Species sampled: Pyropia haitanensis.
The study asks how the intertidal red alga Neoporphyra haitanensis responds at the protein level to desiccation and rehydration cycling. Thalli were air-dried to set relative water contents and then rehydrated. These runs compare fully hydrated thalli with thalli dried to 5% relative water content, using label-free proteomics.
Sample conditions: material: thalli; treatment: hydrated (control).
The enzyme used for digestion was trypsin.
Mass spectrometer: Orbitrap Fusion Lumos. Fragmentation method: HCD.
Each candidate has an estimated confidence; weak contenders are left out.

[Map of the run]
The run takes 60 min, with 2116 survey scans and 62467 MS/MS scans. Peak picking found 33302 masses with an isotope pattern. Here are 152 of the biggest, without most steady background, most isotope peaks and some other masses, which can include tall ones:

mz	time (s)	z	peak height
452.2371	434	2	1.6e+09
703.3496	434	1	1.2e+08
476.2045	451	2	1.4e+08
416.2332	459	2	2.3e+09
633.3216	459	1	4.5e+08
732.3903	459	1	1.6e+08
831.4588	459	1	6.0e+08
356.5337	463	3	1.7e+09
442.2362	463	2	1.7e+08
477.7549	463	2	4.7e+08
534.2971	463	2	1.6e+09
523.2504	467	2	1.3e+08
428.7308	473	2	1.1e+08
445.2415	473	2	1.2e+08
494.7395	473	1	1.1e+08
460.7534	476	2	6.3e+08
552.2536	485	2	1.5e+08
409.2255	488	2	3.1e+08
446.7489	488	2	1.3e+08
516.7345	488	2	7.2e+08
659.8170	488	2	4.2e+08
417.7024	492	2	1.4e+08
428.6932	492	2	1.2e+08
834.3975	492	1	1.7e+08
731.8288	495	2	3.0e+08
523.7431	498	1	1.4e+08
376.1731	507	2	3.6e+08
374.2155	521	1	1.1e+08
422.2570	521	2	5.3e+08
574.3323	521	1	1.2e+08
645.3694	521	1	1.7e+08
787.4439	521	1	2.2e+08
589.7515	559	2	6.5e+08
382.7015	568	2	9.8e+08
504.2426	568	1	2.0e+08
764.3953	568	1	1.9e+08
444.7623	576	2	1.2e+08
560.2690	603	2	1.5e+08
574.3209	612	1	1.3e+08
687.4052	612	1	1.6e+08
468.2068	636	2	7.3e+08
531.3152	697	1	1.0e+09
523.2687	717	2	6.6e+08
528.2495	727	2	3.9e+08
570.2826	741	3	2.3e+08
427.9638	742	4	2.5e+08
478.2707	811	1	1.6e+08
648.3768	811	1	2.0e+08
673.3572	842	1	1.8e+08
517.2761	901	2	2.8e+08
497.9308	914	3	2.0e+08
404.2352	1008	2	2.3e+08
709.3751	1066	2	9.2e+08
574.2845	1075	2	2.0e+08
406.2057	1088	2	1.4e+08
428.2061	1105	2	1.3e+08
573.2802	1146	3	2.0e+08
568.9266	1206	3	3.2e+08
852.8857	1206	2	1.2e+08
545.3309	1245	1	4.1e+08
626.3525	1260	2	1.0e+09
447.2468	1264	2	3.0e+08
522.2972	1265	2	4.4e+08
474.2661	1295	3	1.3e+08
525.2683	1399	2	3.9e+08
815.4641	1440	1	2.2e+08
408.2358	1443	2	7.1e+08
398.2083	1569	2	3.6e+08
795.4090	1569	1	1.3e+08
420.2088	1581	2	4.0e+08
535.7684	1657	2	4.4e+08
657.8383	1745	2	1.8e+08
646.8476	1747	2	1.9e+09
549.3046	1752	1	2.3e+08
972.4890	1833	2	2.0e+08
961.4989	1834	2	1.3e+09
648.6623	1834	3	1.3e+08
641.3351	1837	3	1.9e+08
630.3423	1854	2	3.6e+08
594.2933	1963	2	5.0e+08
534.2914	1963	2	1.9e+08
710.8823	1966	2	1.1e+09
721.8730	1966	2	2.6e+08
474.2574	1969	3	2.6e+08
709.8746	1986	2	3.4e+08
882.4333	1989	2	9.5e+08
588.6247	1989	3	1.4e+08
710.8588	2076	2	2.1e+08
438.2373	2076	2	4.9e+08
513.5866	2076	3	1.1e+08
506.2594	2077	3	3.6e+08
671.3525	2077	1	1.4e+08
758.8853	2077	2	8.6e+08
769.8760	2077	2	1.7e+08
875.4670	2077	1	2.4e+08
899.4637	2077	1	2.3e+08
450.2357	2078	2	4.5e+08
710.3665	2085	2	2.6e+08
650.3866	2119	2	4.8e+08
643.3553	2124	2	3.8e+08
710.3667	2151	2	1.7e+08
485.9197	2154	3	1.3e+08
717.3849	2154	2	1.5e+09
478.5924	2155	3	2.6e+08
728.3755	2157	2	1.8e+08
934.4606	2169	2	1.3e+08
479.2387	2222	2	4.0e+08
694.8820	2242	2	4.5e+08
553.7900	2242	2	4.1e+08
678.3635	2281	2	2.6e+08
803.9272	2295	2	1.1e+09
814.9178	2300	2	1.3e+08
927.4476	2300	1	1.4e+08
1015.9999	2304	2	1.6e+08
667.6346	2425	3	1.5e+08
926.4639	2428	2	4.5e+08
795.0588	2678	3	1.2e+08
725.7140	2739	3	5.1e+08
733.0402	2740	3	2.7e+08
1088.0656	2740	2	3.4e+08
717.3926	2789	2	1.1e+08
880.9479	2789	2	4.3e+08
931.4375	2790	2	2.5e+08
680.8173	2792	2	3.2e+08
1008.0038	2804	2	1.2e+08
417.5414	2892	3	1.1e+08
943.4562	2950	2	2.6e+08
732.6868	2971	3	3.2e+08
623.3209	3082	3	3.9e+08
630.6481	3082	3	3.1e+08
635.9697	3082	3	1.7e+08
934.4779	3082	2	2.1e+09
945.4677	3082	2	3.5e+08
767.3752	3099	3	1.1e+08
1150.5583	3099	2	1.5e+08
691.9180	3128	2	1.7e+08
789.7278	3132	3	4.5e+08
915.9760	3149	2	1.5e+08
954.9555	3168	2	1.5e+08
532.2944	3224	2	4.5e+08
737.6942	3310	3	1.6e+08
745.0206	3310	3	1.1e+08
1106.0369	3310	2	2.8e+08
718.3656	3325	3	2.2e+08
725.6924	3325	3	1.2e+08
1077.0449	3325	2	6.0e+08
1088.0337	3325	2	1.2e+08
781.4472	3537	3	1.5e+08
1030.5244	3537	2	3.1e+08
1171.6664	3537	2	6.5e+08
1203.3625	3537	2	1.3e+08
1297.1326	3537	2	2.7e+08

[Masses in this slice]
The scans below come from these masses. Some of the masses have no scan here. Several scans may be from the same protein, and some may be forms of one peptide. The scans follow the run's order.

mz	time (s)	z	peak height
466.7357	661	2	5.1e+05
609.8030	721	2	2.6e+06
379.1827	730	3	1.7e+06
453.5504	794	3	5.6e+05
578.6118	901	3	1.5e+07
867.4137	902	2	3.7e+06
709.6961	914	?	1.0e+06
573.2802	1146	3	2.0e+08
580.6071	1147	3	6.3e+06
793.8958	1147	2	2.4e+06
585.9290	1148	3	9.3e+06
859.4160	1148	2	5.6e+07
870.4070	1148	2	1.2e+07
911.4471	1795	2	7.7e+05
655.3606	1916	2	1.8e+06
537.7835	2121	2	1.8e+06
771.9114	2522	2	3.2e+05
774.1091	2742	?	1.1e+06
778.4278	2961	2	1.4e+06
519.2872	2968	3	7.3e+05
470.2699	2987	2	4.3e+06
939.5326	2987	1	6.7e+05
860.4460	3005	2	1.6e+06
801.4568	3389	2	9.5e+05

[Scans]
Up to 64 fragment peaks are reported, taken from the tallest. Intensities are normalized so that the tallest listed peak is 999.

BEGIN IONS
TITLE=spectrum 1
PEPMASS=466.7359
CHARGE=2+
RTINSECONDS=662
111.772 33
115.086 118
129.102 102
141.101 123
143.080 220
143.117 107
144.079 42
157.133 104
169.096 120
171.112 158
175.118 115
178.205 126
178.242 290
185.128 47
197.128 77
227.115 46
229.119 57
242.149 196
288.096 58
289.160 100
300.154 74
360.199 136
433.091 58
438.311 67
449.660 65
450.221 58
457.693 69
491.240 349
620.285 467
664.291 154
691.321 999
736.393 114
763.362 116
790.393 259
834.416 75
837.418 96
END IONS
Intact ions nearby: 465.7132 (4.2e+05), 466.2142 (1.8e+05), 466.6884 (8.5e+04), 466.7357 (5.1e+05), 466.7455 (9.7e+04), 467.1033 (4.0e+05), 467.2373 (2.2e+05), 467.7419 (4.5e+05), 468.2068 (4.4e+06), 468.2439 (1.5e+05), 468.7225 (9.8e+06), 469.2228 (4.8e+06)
Peak identities: y1 = 175.118; y3 = 289.160; y4 = 360.199; y5 = 491.240; y6 = 620.285; y7 = 691.321; y8 = 790.393; b2 = 143.080; b3 = 242.149; a2 = 115.086; internal AV-CO = 143.117; internal AV = 171.112; internal VAE = 300.154
First choice: AAVAEMAGGR
Match confidence: 99%
Protein: Uncharacterized protein (I4F81_008229, A0ACC3C6M0, Pyropia yezoensis)

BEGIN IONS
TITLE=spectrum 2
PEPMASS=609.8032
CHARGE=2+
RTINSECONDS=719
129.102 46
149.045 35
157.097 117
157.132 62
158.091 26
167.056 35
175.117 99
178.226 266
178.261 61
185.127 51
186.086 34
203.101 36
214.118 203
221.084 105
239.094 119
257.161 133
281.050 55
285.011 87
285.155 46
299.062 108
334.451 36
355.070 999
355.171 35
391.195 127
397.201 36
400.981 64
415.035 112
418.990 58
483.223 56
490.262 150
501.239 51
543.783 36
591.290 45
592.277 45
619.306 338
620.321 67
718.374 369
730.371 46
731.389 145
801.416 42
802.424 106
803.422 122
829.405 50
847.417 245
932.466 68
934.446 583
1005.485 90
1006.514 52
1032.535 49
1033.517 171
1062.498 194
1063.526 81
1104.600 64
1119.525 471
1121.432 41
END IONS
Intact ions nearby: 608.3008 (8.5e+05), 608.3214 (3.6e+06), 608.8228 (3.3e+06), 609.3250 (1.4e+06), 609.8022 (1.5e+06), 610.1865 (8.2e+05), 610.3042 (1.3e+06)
Peak identities: y1 = 175.117; y3 = 391.195; y4 = 490.262; y5 = 619.306; y6 = 718.374; y7 = 847.417; y8 = 934.446; y9 = 1005.485; y10 = 1062.498; y11 = 1119.525; b2 = 157.097; b3 = 214.118; b4 = 285.155; b6 = 501.239; y1-NH3 = 158.091; y7-H2O = 829.405; b6-H2O = 483.223; a2 = 129.102; a4 = 257.161; internal GGA = 186.086
First choice: VGGASEVEVSER
Match confidence: 99%
Protein: Uncharacterized protein (I4F81_002477, A0ACC3BPP5, Pyropia yezoensis)

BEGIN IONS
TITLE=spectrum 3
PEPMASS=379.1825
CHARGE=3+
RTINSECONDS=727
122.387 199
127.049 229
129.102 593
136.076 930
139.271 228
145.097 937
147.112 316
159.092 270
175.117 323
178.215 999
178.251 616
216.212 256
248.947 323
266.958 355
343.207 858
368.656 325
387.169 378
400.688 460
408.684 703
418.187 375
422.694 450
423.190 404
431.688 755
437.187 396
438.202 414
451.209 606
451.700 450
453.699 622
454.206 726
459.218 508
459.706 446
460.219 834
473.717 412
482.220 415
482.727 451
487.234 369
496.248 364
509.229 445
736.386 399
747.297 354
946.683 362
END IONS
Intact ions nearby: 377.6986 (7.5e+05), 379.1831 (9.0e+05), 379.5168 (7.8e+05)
Peak identities: nothing assigned
First choice: none found

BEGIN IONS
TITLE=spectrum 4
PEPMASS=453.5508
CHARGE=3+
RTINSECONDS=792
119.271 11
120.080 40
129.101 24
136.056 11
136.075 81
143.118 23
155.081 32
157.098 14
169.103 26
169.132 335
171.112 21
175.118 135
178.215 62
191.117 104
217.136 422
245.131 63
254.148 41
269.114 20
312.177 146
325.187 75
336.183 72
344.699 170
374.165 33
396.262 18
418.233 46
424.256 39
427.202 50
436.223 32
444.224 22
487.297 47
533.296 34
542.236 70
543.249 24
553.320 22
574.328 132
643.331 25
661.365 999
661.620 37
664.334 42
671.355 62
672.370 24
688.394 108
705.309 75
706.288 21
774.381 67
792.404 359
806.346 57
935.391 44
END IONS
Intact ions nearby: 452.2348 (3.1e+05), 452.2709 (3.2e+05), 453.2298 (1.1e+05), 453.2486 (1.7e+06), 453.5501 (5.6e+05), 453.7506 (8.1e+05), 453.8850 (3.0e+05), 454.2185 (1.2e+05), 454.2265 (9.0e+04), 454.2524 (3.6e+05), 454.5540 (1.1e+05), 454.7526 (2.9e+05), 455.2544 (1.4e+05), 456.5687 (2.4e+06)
Peak identities: y1 = 175.118; y2 = 312.177; y3 = 427.202; y4 = 542.236; y6 = 806.346; y7 = 935.391; b2 = 155.081; b3 = 254.148; b4 = 325.187; b5 = 424.256; a5 = 396.262; imm. Y = 136.075
First choice: PGVAVETYDDHR
Match confidence: 99%
Protein: Uncharacterized protein (I4F81_001673, A0ACC3BMC6, Pyropia yezoensis)

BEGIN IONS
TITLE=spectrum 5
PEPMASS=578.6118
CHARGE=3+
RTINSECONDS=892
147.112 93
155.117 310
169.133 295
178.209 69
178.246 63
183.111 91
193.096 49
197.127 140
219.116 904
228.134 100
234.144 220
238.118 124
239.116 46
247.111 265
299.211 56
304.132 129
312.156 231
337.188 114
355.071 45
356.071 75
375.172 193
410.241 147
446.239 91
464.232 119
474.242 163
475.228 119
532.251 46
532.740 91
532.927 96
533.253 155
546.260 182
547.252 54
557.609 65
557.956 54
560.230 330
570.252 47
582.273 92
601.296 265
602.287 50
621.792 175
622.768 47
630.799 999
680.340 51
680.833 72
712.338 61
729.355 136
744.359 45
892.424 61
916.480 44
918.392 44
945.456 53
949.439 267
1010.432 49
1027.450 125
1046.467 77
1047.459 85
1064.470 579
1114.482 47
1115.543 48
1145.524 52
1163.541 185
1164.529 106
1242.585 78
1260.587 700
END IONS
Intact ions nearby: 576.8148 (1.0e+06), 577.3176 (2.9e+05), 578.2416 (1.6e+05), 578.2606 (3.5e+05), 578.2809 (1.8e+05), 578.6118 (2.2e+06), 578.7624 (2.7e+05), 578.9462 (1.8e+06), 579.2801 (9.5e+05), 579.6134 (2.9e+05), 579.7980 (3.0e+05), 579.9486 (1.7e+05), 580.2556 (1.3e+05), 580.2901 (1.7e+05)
Peak identities: y1 = 147.112; y2 = 234.144; y4 = 464.232; y5 = 601.296; y6 = 729.355; y7 = 892.424; y8 = 949.439; y8++ = 475.228; y9 = 1064.470; y9++ = 532.740; y10 = 1163.541; y10++ = 582.273; y11 = 1260.587; y11++ = 630.799; y12++ = 680.340; y14++ = 744.359; b2 = 247.111; b3 = 304.132; b4 = 375.172; b5 = 474.242; y6-NH3 = 712.338; y9-H2O = 1046.467; y10-H2O = 1145.524; y11-H2O = 1242.585; y11-H2O++ = 621.792; b5-CH4SO = 410.241; a2 = 219.116; internal VP-CO = 169.133; internal VP = 197.127; internal VGA = 228.134; internal HT = 239.116; internal PVD = 312.156
First choice: M[Oxidation]VGAVPVDGYQHTESK
Match confidence: 99%
Protein: Uncharacterized protein (I4F81_006699, A0ACC3C1X9, Pyropia yezoensis)

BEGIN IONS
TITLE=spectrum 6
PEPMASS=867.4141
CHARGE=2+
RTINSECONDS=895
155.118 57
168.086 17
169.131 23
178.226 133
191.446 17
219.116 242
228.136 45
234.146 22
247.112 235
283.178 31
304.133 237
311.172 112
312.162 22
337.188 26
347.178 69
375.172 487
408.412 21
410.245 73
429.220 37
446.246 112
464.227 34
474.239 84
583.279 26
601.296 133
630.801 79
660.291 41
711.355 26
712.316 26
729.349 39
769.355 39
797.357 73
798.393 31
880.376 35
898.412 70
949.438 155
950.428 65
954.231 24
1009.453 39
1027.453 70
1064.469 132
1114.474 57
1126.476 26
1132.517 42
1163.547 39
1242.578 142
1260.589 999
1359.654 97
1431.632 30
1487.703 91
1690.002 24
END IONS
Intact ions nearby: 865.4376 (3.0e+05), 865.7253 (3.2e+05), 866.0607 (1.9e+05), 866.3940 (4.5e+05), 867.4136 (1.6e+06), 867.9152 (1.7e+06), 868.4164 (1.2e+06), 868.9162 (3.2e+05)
Same neutral mass as scan 5, at another charge and at about the same time. The peaks in common include scan 5's y2, y5, y6, y8, y9, y10, y11 and y11++.
Peak identities: y2 = 234.146; y5 = 601.296; y6 = 729.349; y8 = 949.438; y9 = 1064.469; y10 = 1163.547; y11 = 1260.589; y11++ = 630.801; y12 = 1359.654; y14 = 1487.703; b2 = 247.112; b3 = 304.133; b4 = 375.172; b5 = 474.239; y5-H2O = 583.279; y6-H2O = 711.355; y11-H2O = 1242.578; b4-CH4SO = 311.172; a2 = 219.116; a4 = 347.178; a5 = 446.246; internal VGA = 228.136
First choice: M[Oxidation]VGAVPVDGYQHTESK
Match confidence: 99%
Protein: Uncharacterized protein (I4F81_006699, A0ACC3C1X9, Pyropia yezoensis)

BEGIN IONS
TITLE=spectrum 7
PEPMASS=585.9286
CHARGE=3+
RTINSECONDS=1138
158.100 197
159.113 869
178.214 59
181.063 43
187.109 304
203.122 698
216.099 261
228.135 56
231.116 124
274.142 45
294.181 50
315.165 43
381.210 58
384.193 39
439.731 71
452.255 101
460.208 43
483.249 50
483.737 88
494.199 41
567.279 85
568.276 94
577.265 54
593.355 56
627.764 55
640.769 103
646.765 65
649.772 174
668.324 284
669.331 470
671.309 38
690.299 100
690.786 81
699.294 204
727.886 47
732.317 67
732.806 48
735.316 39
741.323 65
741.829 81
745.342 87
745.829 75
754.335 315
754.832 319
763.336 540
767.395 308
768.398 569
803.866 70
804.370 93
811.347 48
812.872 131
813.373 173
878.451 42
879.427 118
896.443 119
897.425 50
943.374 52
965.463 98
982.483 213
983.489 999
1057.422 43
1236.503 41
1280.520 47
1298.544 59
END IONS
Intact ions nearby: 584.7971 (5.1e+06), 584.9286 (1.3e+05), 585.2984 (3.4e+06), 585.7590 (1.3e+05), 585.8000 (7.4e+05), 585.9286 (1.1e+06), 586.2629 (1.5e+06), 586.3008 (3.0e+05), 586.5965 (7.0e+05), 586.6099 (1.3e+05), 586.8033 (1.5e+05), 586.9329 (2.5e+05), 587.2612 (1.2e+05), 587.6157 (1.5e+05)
Peak identities: y8++ = 494.199; y11 = 1298.544; y11++ = 649.772; y12++ = 699.294; y14++ = 763.336; y15++ = 812.872; b2 = 231.116; y11-H2O = 1280.520; y11-H2O++ = 640.769; y12-H2O++ = 690.299; y12-NH3++ = 690.786; y14-H2O++ = 754.335; y14-NH3++ = 754.832; y15-H2O++ = 803.866; y15-NH3++ = 804.370; b13-H2O++ = 669.331; a2 = 203.122; internal VGA = 228.135; y15++ isotope = 813.373
First choice: MVGAVPVDGYQHTESK and a calcium ion in place of two protons (+37.947 Da), position not fixed by the fragments
Match confidence: 30%
Alternatives: none of these, probability 70%
Protein: Uncharacterized protein (I4F81_006699, A0ACC3C1X9, Pyropia yezoensis), if the peptide is right

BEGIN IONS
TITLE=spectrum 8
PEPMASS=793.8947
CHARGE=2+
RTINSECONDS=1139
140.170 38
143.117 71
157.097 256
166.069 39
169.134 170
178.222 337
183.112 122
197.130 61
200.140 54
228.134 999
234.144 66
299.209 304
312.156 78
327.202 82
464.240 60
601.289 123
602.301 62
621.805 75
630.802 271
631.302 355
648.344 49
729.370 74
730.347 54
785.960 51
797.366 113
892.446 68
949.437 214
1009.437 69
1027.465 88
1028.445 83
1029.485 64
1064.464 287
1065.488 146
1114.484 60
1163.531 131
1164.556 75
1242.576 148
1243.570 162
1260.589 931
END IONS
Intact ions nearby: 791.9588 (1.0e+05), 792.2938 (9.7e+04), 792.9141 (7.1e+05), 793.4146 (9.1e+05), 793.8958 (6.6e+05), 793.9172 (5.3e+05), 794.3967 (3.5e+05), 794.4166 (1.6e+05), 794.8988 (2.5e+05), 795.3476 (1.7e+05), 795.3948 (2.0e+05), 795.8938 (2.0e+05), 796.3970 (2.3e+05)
Compared with scan 5, this peptide measures about 147.04 Da lighter. Recurring here: scan 5's y2, y5, y8, y9, y10, y11 and y11++. Moved by the same mass: scan 5's b3 to 157.097 (b2 here), b4 to 228.134 (b3 here), b5 to 327.202 (b4 here).
Peak identities: y2 = 234.144; y5 = 601.289; y8 = 949.437; y9 = 1064.464; y10 = 1163.531; y11 = 1260.589; y11++ = 630.802; b2 = 157.097; b3 = 228.134; b4 = 327.202; y11-H2O = 1242.576; y11-NH3 = 1243.570; a3 = 200.140; a4 = 299.209; internal VP-CO = 169.134; internal VP = 197.130; internal PVD = 312.156; y11++ isotope = 631.302
First choice: VGAVPVDGYQHTESK
Match confidence: 99%
Protein: Uncharacterized protein (I4F81_006699, A0ACC3C1X9, Pyropia yezoensis)

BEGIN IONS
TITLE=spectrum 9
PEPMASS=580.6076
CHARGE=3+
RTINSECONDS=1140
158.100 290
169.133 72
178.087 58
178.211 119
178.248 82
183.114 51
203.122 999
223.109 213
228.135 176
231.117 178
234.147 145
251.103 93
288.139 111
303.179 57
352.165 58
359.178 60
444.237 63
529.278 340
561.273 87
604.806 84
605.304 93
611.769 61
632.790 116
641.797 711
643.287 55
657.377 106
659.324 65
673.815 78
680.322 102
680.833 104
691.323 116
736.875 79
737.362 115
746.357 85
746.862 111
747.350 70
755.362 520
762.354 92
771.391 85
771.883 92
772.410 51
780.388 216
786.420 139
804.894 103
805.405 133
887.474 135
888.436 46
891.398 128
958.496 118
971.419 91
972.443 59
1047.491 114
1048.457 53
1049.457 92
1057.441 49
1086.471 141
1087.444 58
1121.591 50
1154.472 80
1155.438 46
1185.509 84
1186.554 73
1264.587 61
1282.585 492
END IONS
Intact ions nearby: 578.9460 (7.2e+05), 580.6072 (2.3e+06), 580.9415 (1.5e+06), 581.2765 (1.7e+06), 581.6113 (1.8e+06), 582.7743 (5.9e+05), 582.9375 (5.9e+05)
Peak identities: y2 = 234.147; y8 = 971.419; y9 = 1086.471; y10 = 1185.509; y11 = 1282.585; y11++ = 641.797; y12++ = 691.323; y14++ = 755.362; y15++ = 804.894; b2 = 231.117; b3 = 288.139; b4 = 359.178; y11-H2O = 1264.587; y11-H2O++ = 632.790; y14-H2O++ = 746.357; a2 = 203.122; internal VGA = 228.135; y14-H2O++ isotope = 746.862
First choice: MVGAVPVDGYQHTESK and a sodium ion in place of a proton (+21.982 Da), position not fixed by the fragments
Match confidence: 90%
Protein: Uncharacterized protein (I4F81_006699, A0ACC3C1X9, Pyropia yezoensis)

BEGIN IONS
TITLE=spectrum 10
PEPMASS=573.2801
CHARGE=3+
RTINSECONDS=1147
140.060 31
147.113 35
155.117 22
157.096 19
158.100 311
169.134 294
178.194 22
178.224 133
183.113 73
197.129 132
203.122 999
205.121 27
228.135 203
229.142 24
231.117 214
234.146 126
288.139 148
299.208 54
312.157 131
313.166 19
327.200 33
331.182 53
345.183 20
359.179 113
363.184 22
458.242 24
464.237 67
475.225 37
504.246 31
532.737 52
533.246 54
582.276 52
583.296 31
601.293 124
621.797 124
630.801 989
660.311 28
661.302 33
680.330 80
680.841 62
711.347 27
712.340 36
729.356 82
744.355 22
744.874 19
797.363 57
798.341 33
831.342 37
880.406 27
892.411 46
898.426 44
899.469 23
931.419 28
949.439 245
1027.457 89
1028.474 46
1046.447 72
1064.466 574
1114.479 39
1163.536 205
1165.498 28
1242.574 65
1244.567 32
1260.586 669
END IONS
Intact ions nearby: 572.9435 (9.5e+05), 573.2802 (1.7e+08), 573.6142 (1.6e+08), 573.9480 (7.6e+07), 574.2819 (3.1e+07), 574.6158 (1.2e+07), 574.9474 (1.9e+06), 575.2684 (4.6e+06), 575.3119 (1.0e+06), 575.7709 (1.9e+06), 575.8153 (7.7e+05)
Against scan 5, this peptide measures about 16.00 Da lighter. The peaks in common include scan 5's y9, y9++, y10, y10++, y11, y11++, y12++ and y14++. Moved by the same mass: scan 5's b2 to 231.117, b3 to 288.139, b4 to 359.179, b5 to 458.242.
Peak identities: y1 = 147.113; y2 = 234.146; y3 = 363.184; y4 = 464.237; y5 = 601.293; y6 = 729.356; y7 = 892.411; y8 = 949.439; y8++ = 475.225; y9 = 1064.466; y9++ = 532.737; y10 = 1163.536; y10++ = 582.276; y11 = 1260.586; y11++ = 630.801; y12++ = 680.330; y14++ = 744.355; b2 = 231.117; b3 = 288.139; b4 = 359.179; b5 = 458.242; y3-H2O = 345.183; y6-H2O = 711.347; y6-NH3 = 712.340; y8-H2O = 931.419; y9-H2O = 1046.447; y11-H2O = 1242.574; y11-H2O++ = 621.797; a2 = 203.122; a4 = 331.182; internal VG = 157.096; internal VP-CO = 169.134; internal VP = 197.129; internal VGA = 228.135; internal PVD = 312.157; internal VGAV = 327.200
First choice: MVGAVPVDGYQHTESK
Match confidence: 99%
Protein: Uncharacterized protein (I4F81_006699, A0ACC3C1X9, Pyropia yezoensis)

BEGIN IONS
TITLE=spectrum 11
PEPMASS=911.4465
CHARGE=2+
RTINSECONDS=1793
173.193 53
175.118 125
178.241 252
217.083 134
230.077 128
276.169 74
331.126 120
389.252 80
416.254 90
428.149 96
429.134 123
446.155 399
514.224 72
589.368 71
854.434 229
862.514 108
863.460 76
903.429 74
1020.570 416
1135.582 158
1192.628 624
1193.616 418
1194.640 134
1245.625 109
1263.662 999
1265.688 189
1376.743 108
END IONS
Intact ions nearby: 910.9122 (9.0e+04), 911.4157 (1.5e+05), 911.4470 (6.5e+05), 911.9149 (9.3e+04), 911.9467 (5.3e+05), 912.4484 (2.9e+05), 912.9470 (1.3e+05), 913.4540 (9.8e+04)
Peak identities: y1 = 175.118; y2 = 276.169; y3 = 389.252; y5 = 589.368; y8 = 862.514; y10 = 1020.570; y11 = 1135.582; y12 = 1192.628; y13 = 1263.662; y14 = 1376.743; b2 = 217.083; b3 = 331.126; b4 = 446.155; b4-H2O = 428.149; internal ND = 230.077
First choice: DTNDIAGDGTTTATVLTR
Match confidence: 99%
Protein: Uncharacterized protein (I4F81_002477, A0ACC3BPP5, Pyropia yezoensis)

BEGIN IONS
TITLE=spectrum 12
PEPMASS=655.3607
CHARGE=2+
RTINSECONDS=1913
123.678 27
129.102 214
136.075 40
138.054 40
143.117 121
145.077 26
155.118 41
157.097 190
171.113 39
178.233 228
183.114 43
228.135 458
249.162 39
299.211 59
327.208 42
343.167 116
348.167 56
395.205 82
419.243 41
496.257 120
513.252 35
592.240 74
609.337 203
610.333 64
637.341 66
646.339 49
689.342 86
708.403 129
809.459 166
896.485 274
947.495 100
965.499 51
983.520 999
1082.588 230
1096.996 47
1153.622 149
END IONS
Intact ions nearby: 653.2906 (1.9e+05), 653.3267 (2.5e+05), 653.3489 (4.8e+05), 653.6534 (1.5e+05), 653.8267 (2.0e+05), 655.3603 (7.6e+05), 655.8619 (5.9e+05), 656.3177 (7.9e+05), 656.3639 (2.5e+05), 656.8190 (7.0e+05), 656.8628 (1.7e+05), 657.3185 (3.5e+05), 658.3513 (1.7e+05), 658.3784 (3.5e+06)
Peak identities: y3 = 395.205; y4 = 496.257; y5 = 609.337; y6 = 708.403; y7 = 809.459; y8 = 896.485; y9 = 983.520; y10 = 1082.588; y11 = 1153.622; b2 = 157.097; b3 = 228.135; b4 = 327.208; y9-H2O = 965.499; a2 = 129.102; a4 = 299.211; internal VA-CO = 143.117; internal VA = 171.113; imm. Y = 136.075
First choice: GVAVSSTVLTYGR
Match confidence: 99%
Protein: Uncharacterized protein (I4F81_005344, A0ACC3BXZ9, Pyropia yezoensis)

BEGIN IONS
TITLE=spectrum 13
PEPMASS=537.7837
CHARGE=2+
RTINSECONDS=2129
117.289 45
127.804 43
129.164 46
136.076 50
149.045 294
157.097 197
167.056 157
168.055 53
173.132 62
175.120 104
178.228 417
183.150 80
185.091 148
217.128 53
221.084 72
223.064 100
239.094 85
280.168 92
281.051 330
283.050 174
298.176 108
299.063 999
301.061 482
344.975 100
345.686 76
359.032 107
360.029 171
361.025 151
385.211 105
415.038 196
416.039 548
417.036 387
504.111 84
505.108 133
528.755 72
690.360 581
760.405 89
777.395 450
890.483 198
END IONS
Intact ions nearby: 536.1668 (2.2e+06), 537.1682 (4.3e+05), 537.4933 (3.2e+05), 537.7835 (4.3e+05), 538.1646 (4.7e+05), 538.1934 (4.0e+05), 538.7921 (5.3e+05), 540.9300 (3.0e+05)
Peak identities: y1 = 175.120; y6 = 690.360; y6++ = 345.686; y7 = 777.395; y8 = 890.483; b2 = 185.091; b3 = 298.176; b4 = 385.211; b3-H2O = 280.168; a2 = 157.097
First choice: SPLSPFVGDR
Match confidence: 90%
Protein: Uncharacterized protein (I4F81_008664, A0ACC3C7N1, Pyropia yezoensis)

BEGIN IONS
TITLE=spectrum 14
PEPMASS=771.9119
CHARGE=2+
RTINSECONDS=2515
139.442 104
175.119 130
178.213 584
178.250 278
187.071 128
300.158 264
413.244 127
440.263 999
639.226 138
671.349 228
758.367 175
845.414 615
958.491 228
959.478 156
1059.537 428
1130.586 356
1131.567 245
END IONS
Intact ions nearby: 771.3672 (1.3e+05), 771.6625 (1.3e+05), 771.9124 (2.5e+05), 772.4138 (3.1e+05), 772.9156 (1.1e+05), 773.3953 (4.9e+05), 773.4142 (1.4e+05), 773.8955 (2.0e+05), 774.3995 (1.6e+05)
Peak identities: y1 = 175.119; y6 = 671.349; y7 = 758.367; y8 = 845.414; y9 = 958.491; y10 = 1059.537; y11 = 1130.586; b2 = 187.071; b3 = 300.158; b4 = 413.244
First choice: DALLATLSSPEQAAR
Match confidence: 99%
Protein: Uncharacterized protein (I4F81_001572, A0ACC3BMY2, Pyropia yezoensis)

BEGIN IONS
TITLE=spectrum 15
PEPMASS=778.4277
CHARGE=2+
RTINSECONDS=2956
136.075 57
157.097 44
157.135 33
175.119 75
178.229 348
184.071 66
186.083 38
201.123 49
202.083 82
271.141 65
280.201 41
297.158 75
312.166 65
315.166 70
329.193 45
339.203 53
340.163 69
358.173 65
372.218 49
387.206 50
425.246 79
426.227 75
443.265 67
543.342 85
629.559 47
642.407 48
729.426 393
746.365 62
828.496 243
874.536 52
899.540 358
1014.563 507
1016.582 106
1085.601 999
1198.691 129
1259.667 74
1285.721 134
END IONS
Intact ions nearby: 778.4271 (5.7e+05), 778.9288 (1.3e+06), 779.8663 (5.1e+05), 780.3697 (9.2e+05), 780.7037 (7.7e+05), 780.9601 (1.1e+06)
Peak identities: y1 = 175.119; y3 = 329.193; y7 = 729.426; y8 = 828.496; y9 = 899.540; y10 = 1014.563; y11 = 1085.601; y12 = 1198.691; y13 = 1285.721; b2 = 157.097; b3 = 271.141; b4 = 358.173; y3-NH3 = 312.166; y4-NH3 = 425.246; b4-H2O = 340.163; internal NS-H2O = 184.071; internal SL = 201.123; internal NS = 202.083; internal NSL-H2O = 297.158; internal NSL = 315.166
First choice: GVNSLADAVSVTLGPR
Match confidence: 99%
Protein: Uncharacterized protein (I4F81_002477, A0ACC3BPP5, Pyropia yezoensis)

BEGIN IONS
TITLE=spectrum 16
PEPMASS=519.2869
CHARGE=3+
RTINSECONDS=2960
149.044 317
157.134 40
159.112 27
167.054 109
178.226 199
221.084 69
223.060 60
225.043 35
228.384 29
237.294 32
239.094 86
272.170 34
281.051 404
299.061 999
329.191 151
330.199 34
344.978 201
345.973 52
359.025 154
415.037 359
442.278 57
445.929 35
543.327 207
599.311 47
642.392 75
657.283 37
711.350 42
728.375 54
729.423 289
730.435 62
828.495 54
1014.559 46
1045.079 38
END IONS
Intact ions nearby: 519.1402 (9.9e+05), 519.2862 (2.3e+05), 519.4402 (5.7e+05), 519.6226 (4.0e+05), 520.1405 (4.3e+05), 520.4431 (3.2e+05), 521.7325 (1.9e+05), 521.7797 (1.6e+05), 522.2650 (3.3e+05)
Same neutral mass as scan 15, at another charge and at about the same time. Recurring here: scan 15's y3, y7, y8 and y10.
Peak identities: y2 = 272.170; y3 = 329.191; y4 = 442.278; y5 = 543.327; y6 = 642.392; y7 = 729.423; y8 = 828.495; y10 = 1014.559
First choice: GVNSLADAVSVTLGPR
Match confidence: 99%
Protein: Uncharacterized protein (I4F81_002477, A0ACC3BPP5, Pyropia yezoensis)

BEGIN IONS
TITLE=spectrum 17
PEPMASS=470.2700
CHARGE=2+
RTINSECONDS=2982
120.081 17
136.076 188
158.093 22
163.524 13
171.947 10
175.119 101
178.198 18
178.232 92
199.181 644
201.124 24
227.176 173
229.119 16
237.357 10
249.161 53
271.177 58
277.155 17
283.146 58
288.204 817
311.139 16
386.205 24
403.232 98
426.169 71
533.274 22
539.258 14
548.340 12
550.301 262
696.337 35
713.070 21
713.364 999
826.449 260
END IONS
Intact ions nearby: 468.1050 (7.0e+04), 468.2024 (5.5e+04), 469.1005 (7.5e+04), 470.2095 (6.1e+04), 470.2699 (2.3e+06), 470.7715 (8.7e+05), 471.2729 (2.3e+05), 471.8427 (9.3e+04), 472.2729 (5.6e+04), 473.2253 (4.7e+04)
Peak identities: y1 = 175.119; y2 = 288.204; y3 = 403.232; y4 = 550.301; y5 = 713.364; y6 = 826.449; b2 = 227.176; y1-NH3 = 158.093; y2-NH3 = 271.177; y3-NH3 = 386.205; y4-NH3 = 533.274; y5-NH3 = 696.337; a2 = 199.181; internal DL-CO = 201.124; internal DL = 229.119; internal LY-CO = 249.161; internal LY = 277.155; internal YF-CO = 283.146; internal YF = 311.139; internal YFD = 426.169; imm. F = 120.081; imm. Y = 136.076
First choice: LLYFDLR
Match confidence: 99%
Protein: Uncharacterized protein (I4F81_011984, A0ACC3CI72, Pyropia yezoensis)

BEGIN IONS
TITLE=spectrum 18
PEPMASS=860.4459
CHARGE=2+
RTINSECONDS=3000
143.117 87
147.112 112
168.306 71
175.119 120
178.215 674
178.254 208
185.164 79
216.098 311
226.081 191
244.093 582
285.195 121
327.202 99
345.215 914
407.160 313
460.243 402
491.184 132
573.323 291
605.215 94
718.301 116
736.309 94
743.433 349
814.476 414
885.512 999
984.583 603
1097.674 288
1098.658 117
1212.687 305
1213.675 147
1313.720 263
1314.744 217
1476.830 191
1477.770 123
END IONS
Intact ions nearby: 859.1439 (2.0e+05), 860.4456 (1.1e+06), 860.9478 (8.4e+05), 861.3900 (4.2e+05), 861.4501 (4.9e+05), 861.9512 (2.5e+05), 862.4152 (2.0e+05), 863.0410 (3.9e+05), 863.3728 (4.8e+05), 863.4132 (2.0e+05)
Peak identities: y1 = 147.112; y3 = 345.215; y4 = 460.243; y5 = 573.323; y7 = 743.433; y8 = 814.476; y9 = 885.512; y10 = 984.583; y11 = 1097.674; y12 = 1212.687; y13 = 1313.720; b2 = 244.093; b3 = 407.160; b6 = 736.309; y3-H2O = 327.202; b2-H2O = 226.081; b4-NH3 = 491.184; b5-H2O = 605.215; b6-H2O = 718.301; a2 = 216.098
First choice: NEYTDLVAAGIIDPTK
Match confidence: 99%
Protein: Uncharacterized protein (I4F81_002477, A0ACC3BPP5, Pyropia yezoensis)

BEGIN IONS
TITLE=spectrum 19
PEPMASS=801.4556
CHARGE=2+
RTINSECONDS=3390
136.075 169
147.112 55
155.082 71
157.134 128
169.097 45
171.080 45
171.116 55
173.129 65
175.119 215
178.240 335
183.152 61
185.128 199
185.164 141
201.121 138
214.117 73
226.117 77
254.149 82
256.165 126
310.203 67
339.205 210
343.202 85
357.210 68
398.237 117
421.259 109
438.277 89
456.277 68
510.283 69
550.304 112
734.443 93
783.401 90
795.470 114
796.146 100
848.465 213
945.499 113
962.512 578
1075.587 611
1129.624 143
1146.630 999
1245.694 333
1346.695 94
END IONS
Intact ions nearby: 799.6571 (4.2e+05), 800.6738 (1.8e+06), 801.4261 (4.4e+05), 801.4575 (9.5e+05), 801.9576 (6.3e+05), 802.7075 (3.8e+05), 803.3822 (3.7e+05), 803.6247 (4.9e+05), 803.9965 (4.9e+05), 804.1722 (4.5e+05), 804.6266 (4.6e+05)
Peak identities: y1 = 175.119; y3 = 421.259; y4 = 550.304; y7 = 848.465; y8 = 962.512; y9 = 1075.587; y10 = 1146.630; y11 = 1245.694; b2 = 185.128; b3 = 256.165; b4 = 357.210; b5 = 456.277; b4-H2O = 339.205; b5-H2O = 438.277; a2 = 157.134; internal TV-CO = 173.129; internal TV = 201.121; internal VALN = 398.237
First choice: LAATVALNNALEFVR
Match confidence: 99%
Protein: Uncharacterized protein (I4F81_001572, A0ACC3BMY2, Pyropia yezoensis)

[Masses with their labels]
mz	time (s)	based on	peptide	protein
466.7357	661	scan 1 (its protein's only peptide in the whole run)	AAVAEMAGGR	Uncharacterized protein (A0ACC3C6M0) (rests on one peptide)
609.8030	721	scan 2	VGGASEVEVSER	Uncharacterized protein (A0ACC3BPP5)
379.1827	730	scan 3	unknown	-
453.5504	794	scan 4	PGVAVETYDDHR	Uncharacterized protein (A0ACC3BMC6)
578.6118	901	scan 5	M[Oxidation]VGAVPVDGYQHTESK	Uncharacterized protein (A0ACC3C1X9)
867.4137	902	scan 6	M[Oxidation]VGAVPVDGYQHTESK	Uncharacterized protein (A0ACC3C1X9)
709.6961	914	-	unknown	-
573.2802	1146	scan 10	MVGAVPVDGYQHTESK	Uncharacterized protein (A0ACC3C1X9)
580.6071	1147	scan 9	MVGAVPVDGYQHTESK with a sodium ion in place of a proton (+21.982 Da); the site is not settled	Uncharacterized protein (A0ACC3C1X9)
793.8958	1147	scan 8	VGAVPVDGYQHTESK	Uncharacterized protein (A0ACC3C1X9)
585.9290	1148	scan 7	MVGAVPVDGYQHTESK with a calcium ion in place of two protons (+37.947 Da) (unlocalised) (only a guess)	Uncharacterized protein (A0ACC3C1X9), if the peptide is right
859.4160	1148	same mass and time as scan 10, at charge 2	MVGAVPVDGYQHTESK	Uncharacterized protein (A0ACC3C1X9)
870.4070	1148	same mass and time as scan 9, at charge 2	MVGAVPVDGYQHTESK, carrying a sodium ion in place of a proton (+21.982 Da) at an undetermined site	Uncharacterized protein (A0ACC3C1X9)
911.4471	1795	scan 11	DTNDIAGDGTTTATVLTR	Uncharacterized protein (A0ACC3BPP5)
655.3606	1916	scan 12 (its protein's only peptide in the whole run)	GVAVSSTVLTYGR	Uncharacterized protein (A0ACC3BXZ9) (rests on one peptide)
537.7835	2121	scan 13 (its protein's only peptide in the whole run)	SPLSPFVGDR	Uncharacterized protein (A0ACC3C7N1) (rests on one peptide)
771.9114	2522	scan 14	DALLATLSSPEQAAR	Uncharacterized protein (A0ACC3BMY2)
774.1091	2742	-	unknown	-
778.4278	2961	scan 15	GVNSLADAVSVTLGPR	Uncharacterized protein (A0ACC3BPP5)
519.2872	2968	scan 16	GVNSLADAVSVTLGPR	Uncharacterized protein (A0ACC3BPP5)
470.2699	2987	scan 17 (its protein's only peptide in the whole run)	LLYFDLR	Uncharacterized protein (A0ACC3CI72) (rests on one peptide)
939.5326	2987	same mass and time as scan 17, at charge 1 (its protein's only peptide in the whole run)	LLYFDLR	Uncharacterized protein (A0ACC3CI72) (rests on one peptide)
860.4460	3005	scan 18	NEYTDLVAAGIIDPTK	Uncharacterized protein (A0ACC3BPP5)
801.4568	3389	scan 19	LAATVALNNALEFVR	Uncharacterized protein (A0ACC3BMY2)

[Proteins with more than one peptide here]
- Scans 2, 11, 15, 16 and 18: 4 peptides of Uncharacterized protein (I4F81_002477, A0ACC3BPP5, Pyropia yezoensis). These scans cover residues 50-65, 111-128, 412-423 and 517-532 of its 591 residues.
- Scans 5, 6, 8, 9 and 10: 2 peptides of Uncharacterized protein (I4F81_006699, A0ACC3C1X9, Pyropia yezoensis). These scans cover residues 172-187 of its 226 residues. Scan 7 may belong here too.
- Scans 14 and 19: 2 peptides of Uncharacterized protein (I4F81_001572, A0ACC3BMY2, Pyropia yezoensis). These scans cover residues 94-108 and 217-231 of its 933 residues.